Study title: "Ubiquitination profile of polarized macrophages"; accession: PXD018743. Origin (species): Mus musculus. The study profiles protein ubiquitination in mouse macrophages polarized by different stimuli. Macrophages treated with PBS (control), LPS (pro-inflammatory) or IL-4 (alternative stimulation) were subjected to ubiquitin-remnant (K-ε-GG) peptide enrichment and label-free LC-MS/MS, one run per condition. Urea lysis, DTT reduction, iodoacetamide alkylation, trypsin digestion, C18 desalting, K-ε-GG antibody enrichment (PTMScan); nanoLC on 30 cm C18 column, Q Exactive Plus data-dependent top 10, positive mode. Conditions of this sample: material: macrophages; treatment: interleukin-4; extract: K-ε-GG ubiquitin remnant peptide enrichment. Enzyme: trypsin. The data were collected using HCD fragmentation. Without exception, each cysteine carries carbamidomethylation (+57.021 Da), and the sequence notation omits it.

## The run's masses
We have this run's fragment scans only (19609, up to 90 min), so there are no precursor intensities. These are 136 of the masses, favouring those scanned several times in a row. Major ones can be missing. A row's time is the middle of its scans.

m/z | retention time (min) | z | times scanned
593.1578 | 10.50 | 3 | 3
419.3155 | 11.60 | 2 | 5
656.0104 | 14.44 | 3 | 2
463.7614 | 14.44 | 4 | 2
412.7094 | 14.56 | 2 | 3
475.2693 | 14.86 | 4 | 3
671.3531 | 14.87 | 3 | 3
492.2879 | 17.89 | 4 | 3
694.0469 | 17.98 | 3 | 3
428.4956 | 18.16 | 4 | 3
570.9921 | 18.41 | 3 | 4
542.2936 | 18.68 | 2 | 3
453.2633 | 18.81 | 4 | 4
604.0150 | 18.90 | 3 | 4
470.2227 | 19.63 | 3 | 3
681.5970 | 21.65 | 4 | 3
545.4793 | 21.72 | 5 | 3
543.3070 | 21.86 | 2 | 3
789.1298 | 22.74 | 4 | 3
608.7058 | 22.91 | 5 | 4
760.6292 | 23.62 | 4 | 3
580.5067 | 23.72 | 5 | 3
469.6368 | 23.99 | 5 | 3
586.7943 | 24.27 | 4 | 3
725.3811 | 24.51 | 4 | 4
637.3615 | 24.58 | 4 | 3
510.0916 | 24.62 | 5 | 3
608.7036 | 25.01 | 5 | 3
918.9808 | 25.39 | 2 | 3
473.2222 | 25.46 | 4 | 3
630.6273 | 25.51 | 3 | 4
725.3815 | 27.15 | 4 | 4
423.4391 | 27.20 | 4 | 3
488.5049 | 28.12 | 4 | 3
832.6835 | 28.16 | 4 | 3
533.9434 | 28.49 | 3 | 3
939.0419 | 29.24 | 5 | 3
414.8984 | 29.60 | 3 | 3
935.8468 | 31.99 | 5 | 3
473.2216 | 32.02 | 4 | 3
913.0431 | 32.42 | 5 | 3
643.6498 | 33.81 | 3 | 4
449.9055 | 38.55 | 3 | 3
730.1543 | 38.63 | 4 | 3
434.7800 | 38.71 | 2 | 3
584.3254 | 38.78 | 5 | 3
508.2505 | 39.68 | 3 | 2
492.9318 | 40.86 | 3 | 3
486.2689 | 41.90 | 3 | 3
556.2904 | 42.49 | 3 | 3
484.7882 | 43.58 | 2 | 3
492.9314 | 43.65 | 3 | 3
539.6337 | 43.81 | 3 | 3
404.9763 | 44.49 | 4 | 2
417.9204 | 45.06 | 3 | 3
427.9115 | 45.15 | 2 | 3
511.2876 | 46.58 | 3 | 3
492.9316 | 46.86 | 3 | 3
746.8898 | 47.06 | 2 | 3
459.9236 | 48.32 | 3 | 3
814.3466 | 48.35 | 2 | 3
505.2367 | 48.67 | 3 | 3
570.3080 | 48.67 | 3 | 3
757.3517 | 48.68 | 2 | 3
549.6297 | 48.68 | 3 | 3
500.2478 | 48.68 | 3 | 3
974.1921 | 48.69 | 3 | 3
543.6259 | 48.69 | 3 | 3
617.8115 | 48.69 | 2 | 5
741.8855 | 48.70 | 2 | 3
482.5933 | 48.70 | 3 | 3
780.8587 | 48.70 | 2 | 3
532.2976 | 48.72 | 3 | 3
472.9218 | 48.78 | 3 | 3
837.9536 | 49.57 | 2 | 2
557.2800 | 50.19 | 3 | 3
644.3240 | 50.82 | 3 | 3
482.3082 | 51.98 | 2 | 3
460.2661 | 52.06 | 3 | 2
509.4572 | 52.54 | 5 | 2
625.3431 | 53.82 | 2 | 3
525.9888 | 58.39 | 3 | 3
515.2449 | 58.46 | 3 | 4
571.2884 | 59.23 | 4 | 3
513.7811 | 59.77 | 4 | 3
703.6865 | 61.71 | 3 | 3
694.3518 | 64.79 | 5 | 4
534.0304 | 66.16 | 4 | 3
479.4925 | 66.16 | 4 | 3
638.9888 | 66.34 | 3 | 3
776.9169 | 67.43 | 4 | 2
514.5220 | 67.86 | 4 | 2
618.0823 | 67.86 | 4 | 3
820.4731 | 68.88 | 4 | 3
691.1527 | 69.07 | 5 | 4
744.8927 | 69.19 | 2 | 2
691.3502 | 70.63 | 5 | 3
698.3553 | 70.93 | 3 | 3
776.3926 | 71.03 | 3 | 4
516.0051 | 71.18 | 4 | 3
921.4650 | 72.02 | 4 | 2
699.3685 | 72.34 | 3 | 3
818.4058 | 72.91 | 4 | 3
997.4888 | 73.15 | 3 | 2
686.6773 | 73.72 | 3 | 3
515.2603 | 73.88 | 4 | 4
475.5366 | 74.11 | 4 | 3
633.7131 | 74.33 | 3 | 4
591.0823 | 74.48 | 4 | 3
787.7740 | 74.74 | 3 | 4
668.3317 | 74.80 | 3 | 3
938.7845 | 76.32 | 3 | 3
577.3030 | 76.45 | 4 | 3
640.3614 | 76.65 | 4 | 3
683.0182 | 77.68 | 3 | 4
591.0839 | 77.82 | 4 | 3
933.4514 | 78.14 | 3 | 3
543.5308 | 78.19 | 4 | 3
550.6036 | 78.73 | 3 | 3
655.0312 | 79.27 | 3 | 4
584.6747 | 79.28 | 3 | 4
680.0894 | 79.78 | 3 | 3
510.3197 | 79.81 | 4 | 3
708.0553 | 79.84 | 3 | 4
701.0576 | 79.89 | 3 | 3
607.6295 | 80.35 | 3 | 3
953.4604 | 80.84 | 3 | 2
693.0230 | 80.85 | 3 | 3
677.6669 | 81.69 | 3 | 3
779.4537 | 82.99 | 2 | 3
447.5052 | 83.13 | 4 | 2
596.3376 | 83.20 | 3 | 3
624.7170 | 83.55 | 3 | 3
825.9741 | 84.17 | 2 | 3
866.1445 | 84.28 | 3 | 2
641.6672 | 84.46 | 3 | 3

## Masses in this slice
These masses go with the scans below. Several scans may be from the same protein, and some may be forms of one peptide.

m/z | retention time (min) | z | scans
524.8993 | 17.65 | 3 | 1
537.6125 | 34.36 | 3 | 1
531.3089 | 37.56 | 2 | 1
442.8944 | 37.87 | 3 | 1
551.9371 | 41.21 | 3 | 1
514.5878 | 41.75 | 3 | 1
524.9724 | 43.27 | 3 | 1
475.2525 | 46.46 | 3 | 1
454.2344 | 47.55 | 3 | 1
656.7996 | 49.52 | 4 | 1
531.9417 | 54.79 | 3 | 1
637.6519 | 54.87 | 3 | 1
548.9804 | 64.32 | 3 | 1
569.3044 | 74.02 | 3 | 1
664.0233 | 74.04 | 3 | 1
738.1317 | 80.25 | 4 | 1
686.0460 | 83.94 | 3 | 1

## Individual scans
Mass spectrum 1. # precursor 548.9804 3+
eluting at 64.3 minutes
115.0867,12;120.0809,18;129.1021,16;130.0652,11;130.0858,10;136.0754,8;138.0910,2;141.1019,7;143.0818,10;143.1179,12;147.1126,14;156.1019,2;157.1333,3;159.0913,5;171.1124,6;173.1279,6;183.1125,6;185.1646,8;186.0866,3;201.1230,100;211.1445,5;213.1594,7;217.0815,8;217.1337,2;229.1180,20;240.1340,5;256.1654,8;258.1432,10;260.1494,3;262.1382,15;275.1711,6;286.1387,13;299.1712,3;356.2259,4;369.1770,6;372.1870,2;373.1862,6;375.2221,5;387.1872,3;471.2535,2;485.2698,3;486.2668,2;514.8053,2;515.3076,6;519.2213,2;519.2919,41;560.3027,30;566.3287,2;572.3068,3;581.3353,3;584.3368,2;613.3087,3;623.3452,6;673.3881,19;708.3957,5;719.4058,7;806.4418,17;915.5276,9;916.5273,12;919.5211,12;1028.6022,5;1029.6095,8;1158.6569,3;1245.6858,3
Best match: AAIVEK[+114.0429]LSSLPFQK
Conf.: firm
From: Nuclear transport factor 2 (Nutf2, P61971)
Labelled peaks:
115.0867,12 "a(2)";120.0809,18 "immonium F";129.1021,16 "y(1)-H2O";130.0652,11 "?";130.0858,10 "y(1)-NH3";136.0754,8 "?";138.0910,2 "y(2)++";141.1019,7 "?";143.0818,10 "b(2)";143.1179,12 "?";147.1126,14 "y(1)";156.1019,2 "?";157.1333,3 "?";159.0913,5 "?";171.1124,6 "?";173.1279,6 "?";183.1125,6 "?";185.1646,8 "?";186.0866,3 "?";201.1230,100 "?";211.1445,5 "?";213.1594,7 "?";217.0815,8 "?";217.1337,2 "?";229.1180,20 "?";240.1340,5 "?";256.1654,8 "b(3)";258.1432,10 "y(2)-NH3";260.1494,3 "y(4)++";262.1382,15 "?";275.1711,6 "y(2)";286.1387,13 "?";299.1712,3 "?";356.2259,4 "?";369.1770,6 "?";372.1870,2 "?";373.1862,6 "int. PFQ";375.2221,5 "?";387.1872,3 "?";471.2535,2 "int. VEK[+114.0429]";485.2698,3 "int. EK[+114.0429]L";486.2668,2 "int. LPFQ";514.8053,2 "?";515.3076,6 "?";519.2213,2 "?";519.2919,41 "y(4)";560.3027,30 "?";566.3287,2 "?";572.3068,3 "int. EK[+114.0429]LS";581.3353,3 "y(9)++";584.3368,2 "int. IVEK[+114.0429]";613.3087,3 "?";623.3452,6 "?";673.3881,19 "?";708.3957,5 "b(6)-H2O";719.4058,7 "y(6)";806.4418,17 "y(7)";915.5276,9 "?";916.5273,12 "?";919.5211,12 "y(8)";1028.6022,5 "?";1029.6095,8 "?";1158.6569,3 "?";1245.6858,3 "?"

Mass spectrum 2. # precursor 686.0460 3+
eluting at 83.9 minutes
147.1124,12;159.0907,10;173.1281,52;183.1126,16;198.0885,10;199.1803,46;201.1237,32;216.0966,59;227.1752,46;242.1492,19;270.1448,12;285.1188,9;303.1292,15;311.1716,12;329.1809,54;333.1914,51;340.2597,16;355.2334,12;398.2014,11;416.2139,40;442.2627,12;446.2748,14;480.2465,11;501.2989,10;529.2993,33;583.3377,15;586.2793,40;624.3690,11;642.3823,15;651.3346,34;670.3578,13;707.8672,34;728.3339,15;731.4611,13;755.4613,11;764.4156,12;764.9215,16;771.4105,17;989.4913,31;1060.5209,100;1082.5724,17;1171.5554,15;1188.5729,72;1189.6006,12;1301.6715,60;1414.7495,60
Best match: LSSQLILLQAW[+31.9898]TSHLWK
Conf.: good
From: ER membrane protein complex subunit 1 (Emc1, Q8C7X2)
Labelled peaks:
147.1124,12 "y(1)";159.0907,10 "immonium W";173.1281,52 "a(2)";183.1126,16 "b(2)-H2O";198.0885,10 "int. SQ-H2O";199.1803,46 "int. LI-CO";201.1237,32 "b(2)";216.0966,59 "int. SQ";227.1752,46 "int. LI";242.1492,19 "int. QL";270.1448,12 "b(3)-H2O";285.1188,9 "int. SSQ-H2O";303.1292,15 "int. SSQ";311.1716,12 "int. SQL-H2O";329.1809,54 "int. SQL";333.1914,51 "y(2)";340.2597,16 "int. LIL";355.2334,12 "int. QLI";398.2014,11 "b(4)-H2O";416.2139,40 "b(4)";442.2627,12 "int. SQLI";446.2748,14 "y(3)";480.2465,11 "?";501.2989,10 "a(5)";529.2993,33 "b(5)";583.3377,15 "y(4)";586.2793,40 "y(9)-NH3++";624.3690,11 "b(6)-H2O";642.3823,15 "b(6)";651.3346,34 "y(10)++";670.3578,13 "y(5)";707.8672,34 "y(11)++";728.3339,15 "?";731.4611,13 "?";755.4613,11 "b(7)";764.4156,12 "y(12)++";764.9215,16 "y(12)++ isotope";771.4105,17 "y(6)";989.4913,31 "y(7)";1060.5209,100 "y(8)";1082.5724,17 "?";1171.5554,15 "y(9)-NH3";1188.5729,72 "y(9)";1189.6006,12 "?";1301.6715,60 "y(10)";1414.7495,60 "y(11)"

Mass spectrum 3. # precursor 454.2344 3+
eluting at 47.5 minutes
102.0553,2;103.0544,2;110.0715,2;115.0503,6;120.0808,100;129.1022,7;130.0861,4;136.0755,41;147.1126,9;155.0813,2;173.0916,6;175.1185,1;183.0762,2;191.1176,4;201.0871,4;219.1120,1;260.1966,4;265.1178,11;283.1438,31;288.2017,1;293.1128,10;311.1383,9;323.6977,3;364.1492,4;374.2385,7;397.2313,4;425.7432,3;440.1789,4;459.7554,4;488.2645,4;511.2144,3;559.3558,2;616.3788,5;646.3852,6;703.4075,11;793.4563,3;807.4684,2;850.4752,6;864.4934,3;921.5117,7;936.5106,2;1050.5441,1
Best match: FYEAFSK[+114.0429]NLK
Conf.: firm
From: Heat shock protein HSP 90-beta (Hsp90ab1, P11499)
Labelled peaks:
102.0553,2 "immonium E";103.0544,2 "?";110.0715,2 "?";115.0503,6 "?";120.0808,100 "immonium F";129.1022,7 "y(1)-H2O";130.0861,4 "y(1)-NH3";136.0755,41 "immonium Y";147.1126,9 "y(1)";155.0813,2 "?";173.0916,6 "int. EA-CO";175.1185,1 "?";183.0762,2 "int. EA-H2O";191.1176,4 "int. AF-CO";201.0871,4 "int. EA";219.1120,1 "int. AF";260.1966,4 "y(2)";265.1178,11 "int. YE-CO";283.1438,31 "a(2)";288.2017,1 "?";293.1128,10 "int. YE";311.1383,9 "b(2)";323.6977,3 "?";364.1492,4 "int. YEA";374.2385,7 "y(3)";397.2313,4 "?";425.7432,3 "y(6)++";440.1789,4 "b(3)";459.7554,4 "?";488.2645,4 "?";511.2144,3 "b(4)";559.3558,2 "?";616.3788,5 "y(4)";646.3852,6 "?";703.4075,11 "y(5)";793.4563,3 "?";807.4684,2 "?";850.4752,6 "y(6)";864.4934,3 "?";921.5117,7 "y(7)";936.5106,2 "?";1050.5441,1 "y(8)"

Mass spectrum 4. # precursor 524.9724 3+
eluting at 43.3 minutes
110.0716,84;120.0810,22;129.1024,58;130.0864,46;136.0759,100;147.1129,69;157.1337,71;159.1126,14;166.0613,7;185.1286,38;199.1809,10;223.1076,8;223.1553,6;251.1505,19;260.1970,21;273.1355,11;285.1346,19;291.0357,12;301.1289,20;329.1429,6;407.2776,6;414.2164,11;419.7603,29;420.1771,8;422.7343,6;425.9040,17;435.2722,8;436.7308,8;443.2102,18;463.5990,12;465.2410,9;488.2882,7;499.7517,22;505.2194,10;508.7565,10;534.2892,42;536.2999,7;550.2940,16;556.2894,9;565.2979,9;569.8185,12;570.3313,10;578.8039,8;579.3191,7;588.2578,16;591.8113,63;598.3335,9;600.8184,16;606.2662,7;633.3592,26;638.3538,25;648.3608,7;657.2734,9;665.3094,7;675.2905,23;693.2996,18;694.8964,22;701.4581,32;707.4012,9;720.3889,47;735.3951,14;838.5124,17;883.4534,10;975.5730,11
Best match: ALLHYHHGAVTLLK
Conf.: firm
From: ER membrane protein complex subunit 1 (Emc1, Q8C7X2)
Labelled peaks:
110.0716,84 "immonium H";120.0810,22 "?";129.1024,58 "y(1)-H2O";130.0864,46 "y(1)-NH3";136.0759,100 "immonium Y";147.1129,69 "y(1)";157.1337,71 "a(2)";159.1126,14 "?";166.0613,7 "?";185.1286,38 "b(2)";199.1809,10 "?";223.1076,8 "?";223.1553,6 "int. LH-CO";251.1505,19 "int. LH";260.1970,21 "y(2)";273.1355,11 "int. HY-CO";285.1346,19 "?";291.0357,12 "?";301.1289,20 "int. HY";329.1429,6 "?";407.2776,6 "a(4)";414.2164,11 "int. LHY";419.7603,29 "y(8)++";420.1771,8 "?";422.7343,6 "?";425.9040,17 "y(11)+++";435.2722,8 "b(4)";436.7308,8 "b(7)++";443.2102,18 "?";463.5990,12 "y(12)+++";465.2410,9 "b(8)++";488.2882,7 "y(9)++";499.7517,22 "?";505.2194,10 "?";508.7565,10 "?";534.2892,42 "?";536.2999,7 "?";550.2940,16 "b(10)++";556.2894,9 "?";565.2979,9 "?";569.8185,12 "y(10)++";570.3313,10 "?";578.8039,8 "?";579.3191,7 "?";588.2578,16 "?";591.8113,63 "b(11)-H2O++";598.3335,9 "b(5)";600.8184,16 "b(11)++";606.2662,7 "?";633.3592,26 "?";638.3538,25 "y(11)++";648.3608,7 "b(12)-H2O++";657.2734,9 "?";665.3094,7 "?";675.2905,23 "?";693.2996,18 "?";694.8964,22 "y(12)++";701.4581,32 "y(7)";707.4012,9 "a(6)";720.3889,47 "?";735.3951,14 "b(6)";838.5124,17 "y(8)";883.4534,10 "?";975.5730,11 "y(9)"

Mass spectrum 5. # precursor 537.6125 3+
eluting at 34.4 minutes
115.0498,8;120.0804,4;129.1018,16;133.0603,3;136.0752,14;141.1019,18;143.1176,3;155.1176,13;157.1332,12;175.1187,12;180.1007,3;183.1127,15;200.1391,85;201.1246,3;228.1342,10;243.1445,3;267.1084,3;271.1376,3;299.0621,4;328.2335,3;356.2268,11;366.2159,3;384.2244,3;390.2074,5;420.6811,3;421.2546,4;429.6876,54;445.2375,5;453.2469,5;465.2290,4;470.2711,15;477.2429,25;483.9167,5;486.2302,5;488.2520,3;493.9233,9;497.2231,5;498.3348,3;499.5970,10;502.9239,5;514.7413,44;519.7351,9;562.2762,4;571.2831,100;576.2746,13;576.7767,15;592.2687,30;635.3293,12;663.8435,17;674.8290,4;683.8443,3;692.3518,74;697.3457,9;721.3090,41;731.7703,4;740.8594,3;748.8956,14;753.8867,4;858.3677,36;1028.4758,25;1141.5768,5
Best match: NLK[+114.0429]LGIHEDSTNR
Conf.: firm
From: Heat shock protein HSP 90-beta (Hsp90ab1, P11499)
Labelled peaks:
115.0498,8 "?";120.0804,4 "?";129.1018,16 "?";133.0603,3 "?";136.0752,14 "?";141.1019,18 "?";143.1176,3 "?";155.1176,13 "?";157.1332,12 "?";175.1187,12 "y(1)";180.1007,3 "?";183.1127,15 "?";200.1391,85 "a(2)";201.1246,3 "?";228.1342,10 "b(2)";243.1445,3 "?";267.1084,3 "int. HE";271.1376,3 "?";299.0621,4 "?";328.2335,3 "int. LK[+114.0429]-CO";356.2268,11 "int. LK[+114.0429]";366.2159,3 "?";384.2244,3 "?";390.2074,5 "y(3)";420.6811,3 "y(7)-H2O++";421.2546,4 "int. LGIH";429.6876,54 "y(7)++";445.2375,5 "?";453.2469,5 "b(3)-NH3";465.2290,4 "?";470.2711,15 "b(3)";477.2429,25 "y(4)";483.9167,5 "?";486.2302,5 "y(8)++";488.2520,3 "?";493.9233,9 "?";497.2231,5 "?";498.3348,3 "?";499.5970,10 "y(12)+++";502.9239,5 "?";514.7413,44 "y(9)++";519.7351,9 "?";562.2762,4 "y(10)-H2O++";571.2831,100 "y(10)++";576.2746,13 "?";576.7767,15 "?";592.2687,30 "y(5)";635.3293,12 "?";663.8435,17 "?";674.8290,4 "?";683.8443,3 "y(11)-NH3++";692.3518,74 "y(11)++";697.3457,9 "?";721.3090,41 "y(6)";731.7703,4 "?";740.8594,3 "?";748.8956,14 "y(12)++";753.8867,4 "?";858.3677,36 "y(7)";1028.4758,25 "y(9)";1141.5768,5 "?"

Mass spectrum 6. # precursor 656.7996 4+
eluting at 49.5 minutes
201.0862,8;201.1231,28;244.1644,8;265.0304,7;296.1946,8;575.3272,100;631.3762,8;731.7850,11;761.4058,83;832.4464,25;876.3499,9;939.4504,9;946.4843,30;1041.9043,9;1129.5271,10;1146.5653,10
Best match: LSLTAGHSGN[+0.9840]YSCEAENAWGTK[+114.0429]R
Conf.: good
From: Fc receptor-like S, scavenger receptor (Fcrl2, Q91YK7)
Labelled peaks:
201.0862,8 "int. EA";201.1231,28 "b(2)";244.1644,8 "?";265.0304,7 "?";296.1946,8 "b(3)-H2O";575.3272,100 "y(4)";631.3762,8 "?";731.7850,11 "?";761.4058,83 "y(5)";832.4464,25 "y(6)";876.3499,9 "?";939.4504,9 "b(10)";946.4843,30 "y(7)";1041.9043,9 "?";1129.5271,10 "y(9)-NH3";1146.5653,10 "y(9)"

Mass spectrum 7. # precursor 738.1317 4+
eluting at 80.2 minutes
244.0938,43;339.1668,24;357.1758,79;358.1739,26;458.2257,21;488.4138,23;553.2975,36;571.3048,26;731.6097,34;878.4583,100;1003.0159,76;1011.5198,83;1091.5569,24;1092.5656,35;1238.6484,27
Best match: QDIITLQDPTNLDK[+114.0429]FNVSNFFHVK as its M+2 isotope
Conf.: good
From: RING-type E3 ubiquitin-protein ligase PPIL2 (Ppil2, Q9D787)
Labelled peaks:
244.0938,43 "b(2)";339.1668,24 "b(3)-H2O";357.1758,79 "b(3)";358.1739,26 "int. DK[+114.0429]";458.2257,21 "int. TLQD";488.4138,23 "?";553.2975,36 "b(5)-H2O";571.3048,26 "b(5)";731.6097,34 "?";878.4583,100 "y(7)";1003.0159,76 "?";1011.5198,83 "?";1091.5569,24 "y(9)";1092.5656,35 "y(9) isotope";1238.6484,27 "y(10)"

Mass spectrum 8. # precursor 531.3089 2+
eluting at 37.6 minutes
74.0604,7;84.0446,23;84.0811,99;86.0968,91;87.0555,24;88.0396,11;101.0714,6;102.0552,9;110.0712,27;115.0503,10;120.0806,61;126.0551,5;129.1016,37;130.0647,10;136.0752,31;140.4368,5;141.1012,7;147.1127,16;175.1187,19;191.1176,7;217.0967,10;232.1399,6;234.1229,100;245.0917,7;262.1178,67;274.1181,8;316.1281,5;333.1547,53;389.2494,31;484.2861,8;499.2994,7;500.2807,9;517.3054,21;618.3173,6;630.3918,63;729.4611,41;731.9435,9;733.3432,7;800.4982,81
Best match: NFAVLQK[+114.0429]K
Conf.: firm
From: Clustered mitochondria protein homolog (Cluh, Q5SW19)
Labelled peaks:
74.0604,7 "?";84.0446,23 "immonium Q-NH3";84.0811,99 "immonium K-NH3";86.0968,91 "immonium L/I";87.0555,24 "a(1)";88.0396,11 "?";101.0714,6 "immonium Q";102.0552,9 "?";110.0712,27 "?";115.0503,10 "?";120.0806,61 "immonium F";126.0551,5 "?";129.1016,37 "y(1)-H2O";130.0647,10 "?";136.0752,31 "?";140.4368,5 "?";141.1012,7 "?";147.1127,16 "y(1)";175.1187,19 "?";191.1176,7 "?";217.0967,10 "?";232.1399,6 "?";234.1229,100 "a(2)";245.0917,7 "b(2)-NH3";262.1178,67 "b(2)";274.1181,8 "?";316.1281,5 "b(3)-NH3";333.1547,53 "b(3)";389.2494,31 "y(2)";484.2861,8 "int. LQK[+114.0429]";499.2994,7 "y(3)-H2O";500.2807,9 "y(3)-NH3";517.3054,21 "y(3)";618.3173,6 "?";630.3918,63 "y(4)";729.4611,41 "y(5)";731.9435,9 "?";733.3432,7 "?";800.4982,81 "y(6)"

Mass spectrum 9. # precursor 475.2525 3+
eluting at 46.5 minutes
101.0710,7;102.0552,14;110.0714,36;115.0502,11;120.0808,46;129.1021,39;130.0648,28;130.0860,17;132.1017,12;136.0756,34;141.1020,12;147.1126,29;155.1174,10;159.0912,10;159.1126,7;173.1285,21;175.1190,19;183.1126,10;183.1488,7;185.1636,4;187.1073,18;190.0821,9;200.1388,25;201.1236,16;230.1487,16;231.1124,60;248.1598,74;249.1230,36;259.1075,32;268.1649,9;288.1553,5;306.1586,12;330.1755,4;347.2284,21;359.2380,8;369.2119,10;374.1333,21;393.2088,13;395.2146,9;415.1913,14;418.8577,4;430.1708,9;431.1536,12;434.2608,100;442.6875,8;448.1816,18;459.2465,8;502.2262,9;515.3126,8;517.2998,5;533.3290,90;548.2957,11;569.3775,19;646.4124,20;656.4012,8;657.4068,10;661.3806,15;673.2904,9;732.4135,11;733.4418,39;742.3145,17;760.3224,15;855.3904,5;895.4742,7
Best match: EFDGK[+114.0429]SLVSVTK
Conf.: firm
From: Heat shock protein HSP 90-beta (Hsp90ab1, P11499)
Labelled peaks:
101.0710,7 "?";102.0552,14 "a(1)";110.0714,36 "?";115.0502,11 "?";120.0808,46 "immonium F";129.1021,39 "y(1)-H2O";130.0648,28 "?";130.0860,17 "y(1)-NH3";132.1017,12 "?";136.0756,34 "?";141.1020,12 "?";147.1126,29 "y(1)";155.1174,10 "?";159.0912,10 "?";159.1126,7 "int. VS-CO";173.1285,21 "int. SL-CO";175.1190,19 "?";183.1126,10 "int. SL-H2O";183.1488,7 "?";185.1636,4 "?";187.1073,18 "int. VS";190.0821,9 "?";200.1388,25 "?";201.1236,16 "int. SL";230.1487,16 "y(2)-H2O";231.1124,60 "?";248.1598,74 "y(2)";249.1230,36 "a(2)";259.1075,32 "b(2)-H2O";268.1649,9 "?";288.1553,5 "int. SVT";306.1586,12 "?";330.1755,4 "int. K[+114.0429]S";347.2284,21 "y(3)";359.2380,8 "?";369.2119,10 "?";374.1333,21 "b(3)-H2O";393.2088,13 "?";395.2146,9 "?";415.1913,14 "int. DGK[+114.0429]";418.8577,4 "?";430.1708,9 "?";431.1536,12 "b(4)-H2O";434.2608,100 "y(4)";442.6875,8 "?";448.1816,18 "?";459.2465,8 "?";502.2262,9 "int. DGK[+114.0429]S";515.3126,8 "y(5)-H2O";517.2998,5 "?";533.3290,90 "y(5)";548.2957,11 "?";569.3775,19 "?";646.4124,20 "y(6)";656.4012,8 "?";657.4068,10 "?";661.3806,15 "?";673.2904,9 "b(5)-H2O";732.4135,11 "?";733.4418,39 "y(7)";742.3145,17 "?";760.3224,15 "b(6)-H2O";855.3904,5 "?";895.4742,7 "?"

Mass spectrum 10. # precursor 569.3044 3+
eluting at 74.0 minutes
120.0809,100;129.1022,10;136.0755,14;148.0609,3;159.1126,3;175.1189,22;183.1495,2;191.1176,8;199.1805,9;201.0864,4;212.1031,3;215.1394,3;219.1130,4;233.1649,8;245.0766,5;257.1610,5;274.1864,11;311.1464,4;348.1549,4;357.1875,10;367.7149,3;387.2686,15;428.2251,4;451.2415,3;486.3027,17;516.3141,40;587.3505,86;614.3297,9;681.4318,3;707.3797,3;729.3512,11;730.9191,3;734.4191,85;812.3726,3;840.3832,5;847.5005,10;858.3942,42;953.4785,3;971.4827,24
Best match: NK[+114.0429]ASVDELFAEIVR as its M+1 isotope
Conf.: firm
From: Ras-related protein Rap-2b (Rap2b, P61226)
Labelled peaks:
120.0809,100 "immonium F";129.1022,10 "?";136.0755,14 "?";148.0609,3 "?";159.1126,3 "?";175.1189,22 "y(1)";183.1495,2 "?";191.1176,8 "int. FA-CO";199.1805,9 "?";201.0864,4 "int. AE";212.1031,3 "?";215.1394,3 "?";219.1130,4 "int. FA";233.1649,8 "?";245.0766,5 "int. DE";257.1610,5 "y(2)-NH3";274.1864,11 "y(2)";311.1464,4 "?";348.1549,4 "int. FAE";357.1875,10 "b(2)";367.7149,3 "y(6)++";387.2686,15 "y(3)";428.2251,4 "b(3)";451.2415,3 "?";486.3027,17 "?";516.3141,40 "y(4)";587.3505,86 "y(5)";614.3297,9 "b(5)";681.4318,3 "?";707.3797,3 "?";729.3512,11 "b(6)";730.9191,3 "?";734.4191,85 "y(6)";812.3726,3 "?";840.3832,5 "b(7)-H2O";847.5005,10 "y(7)";858.3942,42 "b(7)";953.4785,3 "?";971.4827,24 "b(8)"

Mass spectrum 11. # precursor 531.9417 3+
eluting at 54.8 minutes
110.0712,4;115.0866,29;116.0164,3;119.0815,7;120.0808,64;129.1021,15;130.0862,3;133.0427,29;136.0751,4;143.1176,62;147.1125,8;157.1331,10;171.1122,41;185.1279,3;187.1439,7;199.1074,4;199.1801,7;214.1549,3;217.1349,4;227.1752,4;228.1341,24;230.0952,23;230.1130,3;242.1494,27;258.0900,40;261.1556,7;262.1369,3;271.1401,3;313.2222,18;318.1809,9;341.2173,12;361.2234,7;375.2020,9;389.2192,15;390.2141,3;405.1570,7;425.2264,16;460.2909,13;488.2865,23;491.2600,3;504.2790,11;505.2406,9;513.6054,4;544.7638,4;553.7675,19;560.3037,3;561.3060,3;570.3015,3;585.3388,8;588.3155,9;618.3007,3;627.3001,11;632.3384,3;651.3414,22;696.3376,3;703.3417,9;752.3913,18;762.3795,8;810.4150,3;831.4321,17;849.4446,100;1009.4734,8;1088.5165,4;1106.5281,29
Best match: VAGIFPCPTFK[+114.0429]DK
Conf.: firm
From: Putative lipid scramblase CLPTM1 (Clptm1, Q8VBZ3)
Labelled peaks:
110.0712,4 "?";115.0866,29 "?";116.0164,3 "?";119.0815,7 "?";120.0808,64 "immonium F";129.1021,15 "y(1)-H2O";130.0862,3 "y(1)-NH3";133.0427,29 "immonium C(cam)";136.0751,4 "?";143.1176,62 "a(2)";147.1125,8 "y(1)";157.1331,10 "?";171.1122,41 "b(2)";185.1279,3 "?";187.1439,7 "?";199.1074,4 "int. PT";199.1801,7 "?";214.1549,3 "?";217.1349,4 "?";227.1752,4 "?";228.1341,24 "b(3)";230.0952,23 "int. PC-CO";230.1130,3 "?";242.1494,27 "int. AGI";258.0900,40 "int. PC";261.1556,7 "?";262.1369,3 "y(2)";271.1401,3 "?";313.2222,18 "a(4)";318.1809,9 "int. GIF";341.2173,12 "b(4)";361.2234,7 "?";375.2020,9 "?";389.2192,15 "int. AGIF";390.2141,3 "int. FK[+114.0429]";405.1570,7 "int. FPC";425.2264,16 "y(6)++";460.2909,13 "a(5)";488.2865,23 "b(5)";491.2600,3 "int. TFK[+114.0429]";504.2790,11 "y(3)";505.2406,9 "y(7)++";513.6054,4 "?";544.7638,4 "y(8)-H2O++";553.7675,19 "y(8)++";560.3037,3 "?";561.3060,3 "?";570.3015,3 "?";585.3388,8 "b(6)";588.3155,9 "int. PTFK[+114.0429]";618.3007,3 "y(9)-H2O++";627.3001,11 "y(9)++";632.3384,3 "?";651.3414,22 "y(4)";696.3376,3 "?";703.3417,9 "y(11)-H2O++";752.3913,18 "y(5)";762.3795,8 "?";810.4150,3 "?";831.4321,17 "y(6)-H2O";849.4446,100 "y(6)";1009.4734,8 "y(7)";1088.5165,4 "y(8)-H2O";1106.5281,29 "y(8)"

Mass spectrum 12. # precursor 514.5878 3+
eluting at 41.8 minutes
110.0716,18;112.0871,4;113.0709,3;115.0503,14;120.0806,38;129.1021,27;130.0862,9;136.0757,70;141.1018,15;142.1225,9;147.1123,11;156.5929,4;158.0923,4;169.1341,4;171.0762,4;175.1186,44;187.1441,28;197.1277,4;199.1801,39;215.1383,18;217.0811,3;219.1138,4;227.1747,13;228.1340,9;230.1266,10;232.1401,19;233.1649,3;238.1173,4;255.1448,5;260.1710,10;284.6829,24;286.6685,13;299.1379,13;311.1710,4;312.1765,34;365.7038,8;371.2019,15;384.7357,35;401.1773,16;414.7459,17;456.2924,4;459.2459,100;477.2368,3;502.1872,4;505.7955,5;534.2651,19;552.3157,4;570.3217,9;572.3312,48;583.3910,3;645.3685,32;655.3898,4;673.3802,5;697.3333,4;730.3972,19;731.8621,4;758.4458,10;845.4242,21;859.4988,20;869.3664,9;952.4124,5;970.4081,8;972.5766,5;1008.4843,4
Best match: K[+114.0429]QYYDGTIFHR
Conf.: firm
From: RING-type E3 ubiquitin-protein ligase PPIL2 (Ppil2, Q9D787)
Labelled peaks:
110.0716,18 "immonium H";112.0871,4 "immonium R-NH3";113.0709,3 "?";115.0503,14 "?";120.0806,38 "immonium F";129.1021,27 "?";130.0862,9 "?";136.0757,70 "immonium Y";141.1018,15 "?";142.1225,9 "?";147.1123,11 "?";156.5929,4 "y(2)++";158.0923,4 "y(1)-NH3";169.1341,4 "?";171.0762,4 "?";175.1186,44 "y(1)";187.1441,28 "int. TI-CO";197.1277,4 "int. TI-H2O";199.1801,39 "?";215.1383,18 "int. TI";217.0811,3 "?";219.1138,4 "?";227.1747,13 "?";228.1340,9 "?";230.1266,10 "y(3)++";232.1401,19 "?";233.1649,3 "?";238.1173,4 "?";255.1448,5 "?";260.1710,10 "?";284.6829,24 "?";286.6685,13 "y(4)++";299.1379,13 "?";311.1710,4 "?";312.1765,34 "y(2)";365.7038,8 "y(6)++";371.2019,15 "b(2)";384.7357,35 "?";401.1773,16 "?";414.7459,17 "?";456.2924,4 "?";459.2459,100 "y(3)";477.2368,3 "?";502.1872,4 "?";505.7955,5 "?";534.2651,19 "b(3)";552.3157,4 "?";570.3217,9 "?";572.3312,48 "y(4)";583.3910,3 "?";645.3685,32 "?";655.3898,4 "?";673.3802,5 "y(5)";697.3333,4 "b(4)";730.3972,19 "y(6)";731.8621,4 "?";758.4458,10 "?";845.4242,21 "y(7)";859.4988,20 "?";869.3664,9 "b(6)";952.4124,5 "b(7)-H2O";970.4081,8 "b(7)";972.5766,5 "?";1008.4843,4 "y(8)"

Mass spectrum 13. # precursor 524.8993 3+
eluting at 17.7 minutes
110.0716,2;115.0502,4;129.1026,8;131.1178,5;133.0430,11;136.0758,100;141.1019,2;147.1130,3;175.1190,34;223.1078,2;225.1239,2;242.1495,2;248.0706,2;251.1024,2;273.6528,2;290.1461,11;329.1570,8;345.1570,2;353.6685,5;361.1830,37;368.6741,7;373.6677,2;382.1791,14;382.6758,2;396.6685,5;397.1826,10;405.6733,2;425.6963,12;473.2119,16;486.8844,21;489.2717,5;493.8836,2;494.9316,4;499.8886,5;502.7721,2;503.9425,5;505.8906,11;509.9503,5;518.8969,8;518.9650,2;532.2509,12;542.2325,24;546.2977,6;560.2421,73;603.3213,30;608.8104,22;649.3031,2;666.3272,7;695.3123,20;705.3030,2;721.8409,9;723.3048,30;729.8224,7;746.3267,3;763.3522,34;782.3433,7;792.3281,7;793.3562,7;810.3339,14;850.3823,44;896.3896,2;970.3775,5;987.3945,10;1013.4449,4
Best match: RGDSGSYSCK[+114.0429]ADR
Conf.: firm
From: Fc receptor-like S, scavenger receptor (Fcrl2, Q91YK7)
Labelled peaks:
110.0716,2 "?";115.0502,4 "?";129.1026,8 "?";131.1178,5 "?";133.0430,11 "immonium C(cam)";136.0758,100 "immonium Y";141.1019,2 "?";147.1130,3 "?";175.1190,34 "y(1)";223.1078,2 "int. SY-CO";225.1239,2 "?";242.1495,2 "?";248.0706,2 "int. SC";251.1024,2 "int. SY";273.6528,2 "?";290.1461,11 "y(2)";329.1570,8 "b(3)";345.1570,2 "?";353.6685,5 "?";361.1830,37 "y(3)";368.6741,7 "?";373.6677,2 "y(5)-NH3++";382.1791,14 "y(5)++";382.6758,2 "?";396.6685,5 "b(8)-H2O++";397.1826,10 "?";405.6733,2 "b(8)++";425.6963,12 "y(6)++";473.2119,16 "b(5)";486.8844,21 "?";489.2717,5 "?";493.8836,2 "?";494.9316,4 "?";499.8886,5 "?";502.7721,2 "?";503.9425,5 "?";505.8906,11 "?";509.9503,5 "?";518.8969,8 "precursor-H2O+++";518.9650,2 "?";532.2509,12 "a(6)";542.2325,24 "b(6)-H2O";546.2977,6 "?";560.2421,73 "b(6)";603.3213,30 "y(4)";608.8104,22 "?";649.3031,2 "?";666.3272,7 "?";695.3123,20 "a(7)";705.3030,2 "?";721.8409,9 "?";723.3048,30 "b(7)";729.8224,7 "?";746.3267,3 "y(5)-NH3";763.3522,34 "y(5)";782.3433,7 "a(8)";792.3281,7 "b(8)-H2O";793.3562,7 "?";810.3339,14 "b(8)";850.3823,44 "y(6)";896.3896,2 "?";970.3775,5 "b(9)";987.3945,10 "?";1013.4449,4 "y(7)"

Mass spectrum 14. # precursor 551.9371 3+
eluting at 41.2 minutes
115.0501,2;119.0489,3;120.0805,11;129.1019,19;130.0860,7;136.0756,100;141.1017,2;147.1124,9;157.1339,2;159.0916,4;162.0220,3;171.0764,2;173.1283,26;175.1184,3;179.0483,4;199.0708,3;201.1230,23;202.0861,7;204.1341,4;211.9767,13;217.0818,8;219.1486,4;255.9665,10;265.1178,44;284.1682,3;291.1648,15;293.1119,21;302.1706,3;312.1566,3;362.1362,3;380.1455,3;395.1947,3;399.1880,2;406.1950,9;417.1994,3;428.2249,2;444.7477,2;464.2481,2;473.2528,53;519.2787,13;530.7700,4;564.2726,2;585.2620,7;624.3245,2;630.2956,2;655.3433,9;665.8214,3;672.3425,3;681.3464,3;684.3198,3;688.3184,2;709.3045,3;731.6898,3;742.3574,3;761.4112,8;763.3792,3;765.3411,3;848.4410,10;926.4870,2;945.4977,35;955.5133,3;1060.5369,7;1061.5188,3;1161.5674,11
Best match: YESLTDPSK[+114.0429]LDSGK
Conf.: firm
From: Heat shock protein HSP 90-beta (Hsp90ab1, P11499) (or a close relative)
Labelled peaks:
115.0501,2 "?";119.0489,3 "?";120.0805,11 "?";129.1019,19 "y(1)-H2O";130.0860,7 "y(1)-NH3";136.0756,100 "immonium Y";141.1017,2 "?";147.1124,9 "y(1)";157.1339,2 "?";159.0916,4 "?";162.0220,3 "?";171.0764,2 "?";173.1283,26 "int. SL-CO";175.1184,3 "?";179.0483,4 "?";199.0708,3 "int. ES-H2O";201.1230,23 "int. SL";202.0861,7 "?";204.1341,4 "y(2)";211.9767,13 "?";217.0818,8 "int. ES";219.1486,4 "?";255.9665,10 "?";265.1178,44 "a(2)";284.1682,3 "?";291.1648,15 "y(3)";293.1119,21 "b(2)";302.1706,3 "int. SLT";312.1566,3 "?";362.1362,3 "b(3)-H2O";380.1455,3 "b(3)";395.1947,3 "?";399.1880,2 "?";406.1950,9 "y(4)";417.1994,3 "int. SLTD";428.2249,2 "?";444.7477,2 "?";464.2481,2 "y(8)-H2O++";473.2528,53 "y(8)++";519.2787,13 "y(5)";530.7700,4 "y(9)++";564.2726,2 "?";585.2620,7 "?";624.3245,2 "?";630.2956,2 "?";655.3433,9 "int. PSK[+114.0429]LD";665.8214,3 "?";672.3425,3 "y(12)-H2O++";681.3464,3 "y(12)++";684.3198,3 "?";688.3184,2 "?";709.3045,3 "b(6)";731.6898,3 "?";742.3574,3 "?";761.4112,8 "y(6)";763.3792,3 "?";765.3411,3 "?";848.4410,10 "y(7)";926.4870,2 "?";945.4977,35 "y(8)";955.5133,3 "?";1060.5369,7 "y(9)";1061.5188,3 "?";1161.5674,11 "y(10)"

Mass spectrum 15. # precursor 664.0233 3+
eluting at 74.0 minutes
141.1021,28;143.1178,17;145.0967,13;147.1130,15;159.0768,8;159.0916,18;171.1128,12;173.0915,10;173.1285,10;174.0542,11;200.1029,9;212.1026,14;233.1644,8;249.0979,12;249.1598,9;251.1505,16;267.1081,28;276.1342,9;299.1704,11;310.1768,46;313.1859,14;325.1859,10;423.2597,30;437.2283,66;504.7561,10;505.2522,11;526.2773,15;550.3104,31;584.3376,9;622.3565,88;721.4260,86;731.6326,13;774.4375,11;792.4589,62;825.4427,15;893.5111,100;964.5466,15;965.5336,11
Best match: LWHLFQNSATAVAQLYK
Conf.: firm
From: HUWE1-associated protein modifying stress responses (Hapstr1, Q14AM7)
Labelled peaks:
141.1021,28 "?";143.1178,17 "int. AV-CO";145.0967,13 "int. AT-CO";147.1130,15 "y(1)";159.0768,8 "int. SA";159.0916,18 "immonium W";171.1128,12 "int. AV";173.0915,10 "int. AT";173.1285,10 "?";174.0542,11 "?";200.1029,9 "int. AQ";212.1026,14 "?";233.1644,8 "?";249.0979,12 "?";249.1598,9 "?";251.1505,16 "int. HL";267.1081,28 "?";276.1342,9 "int. FQ";299.1704,11 "int. VAQ";310.1768,46 "y(2)";313.1859,14 "int. AQL";325.1859,10 "?";423.2597,30 "y(3)";437.2283,66 "b(3)";504.7561,10 "b(8)-H2O++";505.2522,11 "b(8)-NH3++";526.2773,15 "int. HLFQ";550.3104,31 "b(4)";584.3376,9 "?";622.3565,88 "y(5)";721.4260,86 "y(6)";731.6326,13 "?";774.4375,11 "?";792.4589,62 "y(7)";825.4427,15 "b(6)";893.5111,100 "y(8)";964.5466,15 "y(9)";965.5336,11 "?"

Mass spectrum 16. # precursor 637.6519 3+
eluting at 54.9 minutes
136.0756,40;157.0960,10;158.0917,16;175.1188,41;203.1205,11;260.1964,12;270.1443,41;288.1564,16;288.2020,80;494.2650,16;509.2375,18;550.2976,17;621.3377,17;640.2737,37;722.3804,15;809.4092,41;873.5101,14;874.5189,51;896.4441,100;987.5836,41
Best match: NACK[+114.0429]AVGSISSTAFDIR
Conf.: good
From: Clustered mitochondria protein homolog (Cluh, Q5SW19)
Labelled peaks:
136.0756,40 "?";157.0960,10 "int. VG";158.0917,16 "a(2)";175.1188,41 "y(1)";203.1205,11 "?";260.1964,12 "?";270.1443,41 "int. SIS-H2O";288.1564,16 "int. SIS";288.2020,80 "y(2)";494.2650,16 "?";509.2375,18 "?";550.2976,17 "y(4)";621.3377,17 "y(5)";640.2737,37 "?";722.3804,15 "y(6)";809.4092,41 "y(7)";873.5101,14 "?";874.5189,51 "?";896.4441,100 "y(8)";987.5836,41 "?"

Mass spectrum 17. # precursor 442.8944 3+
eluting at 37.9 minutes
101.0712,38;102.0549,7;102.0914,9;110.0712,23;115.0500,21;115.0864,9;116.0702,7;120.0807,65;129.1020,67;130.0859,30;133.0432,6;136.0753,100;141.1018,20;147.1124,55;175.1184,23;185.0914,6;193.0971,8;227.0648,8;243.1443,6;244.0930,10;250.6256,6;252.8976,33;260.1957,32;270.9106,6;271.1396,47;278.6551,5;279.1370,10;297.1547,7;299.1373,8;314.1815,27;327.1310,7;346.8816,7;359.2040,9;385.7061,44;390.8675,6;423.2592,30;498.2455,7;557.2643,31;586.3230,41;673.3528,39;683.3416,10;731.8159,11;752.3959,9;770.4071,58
Best match: AK[+114.0429]QDPSYYLK
Conf.: firm
From: RING-type E3 ubiquitin-protein ligase PPIL2 (Ppil2, Q9D787)
Labelled peaks:
101.0712,38 "immonium Q";102.0549,7 "?";102.0914,9 "?";110.0712,23 "?";115.0500,21 "?";115.0864,9 "?";116.0702,7 "?";120.0807,65 "?";129.1020,67 "y(1)-H2O";130.0859,30 "y(1)-NH3";133.0432,6 "?";136.0753,100 "immonium Y";141.1018,20 "?";147.1124,55 "y(1)";175.1184,23 "?";185.0914,6 "int. PS";193.0971,8 "?";227.0648,8 "?";243.1443,6 "?";244.0930,10 "int. QD";250.6256,6 "?";252.8976,33 "?";260.1957,32 "y(2)";270.9106,6 "?";271.1396,47 "?";278.6551,5 "?";279.1370,10 "b(4)++";297.1547,7 "b(2)-NH3";299.1373,8 "int. YY-CO";314.1815,27 "b(2)";327.1310,7 "int. YY";346.8816,7 "?";359.2040,9 "?";385.7061,44 "y(6)++";390.8675,6 "?";423.2592,30 "y(3)";498.2455,7 "y(8)-H2O++";557.2643,31 "b(4)";586.3230,41 "y(4)";673.3528,39 "y(5)";683.3416,10 "?";731.8159,11 "?";752.3959,9 "y(6)-H2O";770.4071,58 "y(6)"

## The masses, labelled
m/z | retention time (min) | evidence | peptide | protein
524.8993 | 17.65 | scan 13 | RGDSGSYSCK[+114.0429]ADR | Fcrl2
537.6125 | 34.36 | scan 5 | NLK[+114.0429]LGIHEDSTNR | Hsp90ab1
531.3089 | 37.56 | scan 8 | NFAVLQK[+114.0429]K | Cluh
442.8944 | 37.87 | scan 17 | AK[+114.0429]QDPSYYLK | Ppil2
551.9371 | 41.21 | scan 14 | YESLTDPSK[+114.0429]LDSGK | Hsp90ab1 (or a close relative)
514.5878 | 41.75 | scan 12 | K[+114.0429]QYYDGTIFHR | Ppil2
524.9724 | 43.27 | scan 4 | ALLHYHHGAVTLLK | Emc1
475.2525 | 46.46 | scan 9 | EFDGK[+114.0429]SLVSVTK | Hsp90ab1
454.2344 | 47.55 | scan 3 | FYEAFSK[+114.0429]NLK | Hsp90ab1
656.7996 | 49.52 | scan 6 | LSLTAGHSGN[+0.9840]YSCEAENAWGTK[+114.0429]R | Fcrl2
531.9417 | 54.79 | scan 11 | VAGIFPCPTFK[+114.0429]DK | Clptm1
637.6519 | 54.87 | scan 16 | NACK[+114.0429]AVGSISSTAFDIR | Cluh
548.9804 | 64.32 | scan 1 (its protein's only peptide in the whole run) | AAIVEK[+114.0429]LSSLPFQK | Nutf2 (rests on one peptide)
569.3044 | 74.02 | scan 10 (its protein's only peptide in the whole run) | NK[+114.0429]ASVDELFAEIVR as its M+1 isotope | Rap2b (rests on one peptide)
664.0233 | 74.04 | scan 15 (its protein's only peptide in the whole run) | LWHLFQNSATAVAQLYK | Hapstr1 (rests on one peptide)
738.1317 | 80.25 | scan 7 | QDIITLQDPTNLDK[+114.0429]FNVSNFFHVK as its M+2 isotope | Ppil2
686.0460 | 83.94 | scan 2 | LSSQLILLQAW[+31.9898]TSHLWK | Emc1

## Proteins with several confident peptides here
- Scans 2 and 4: 2 peptides of ER membrane protein complex subunit 1 (Emc1, Q8C7X2). These scans cover residues 302-315 and 492-508 of its 997 residues.
- Scans 3, 5, 9 and 14: 4 peptides of Heat shock protein HSP 90-beta (Hsp90ab1, P11499). These scans cover residues 56-69, 429-448 and 527-538 of its 724 residues. 1 of the peptides could also come from a close relative.
- Scans 6 and 13: 2 peptides of Fc receptor-like S, scavenger receptor (Fcrl2, Q91YK7). These scans cover residues 74-86 and 365-387 of its 509 residues.
- Scans 7, 12 and 17: 3 peptides of RING-type E3 ubiquitin-protein ligase PPIL2 (Ppil2, Q9D787). These scans cover residues 153-176, 189-198 and 313-323 of its 521 residues.
- Scans 8 and 16: 2 peptides of Clustered mitochondria protein homolog (Cluh, Q5SW19). These scans cover residues 296-303 and 702-718 of its 1315 residues.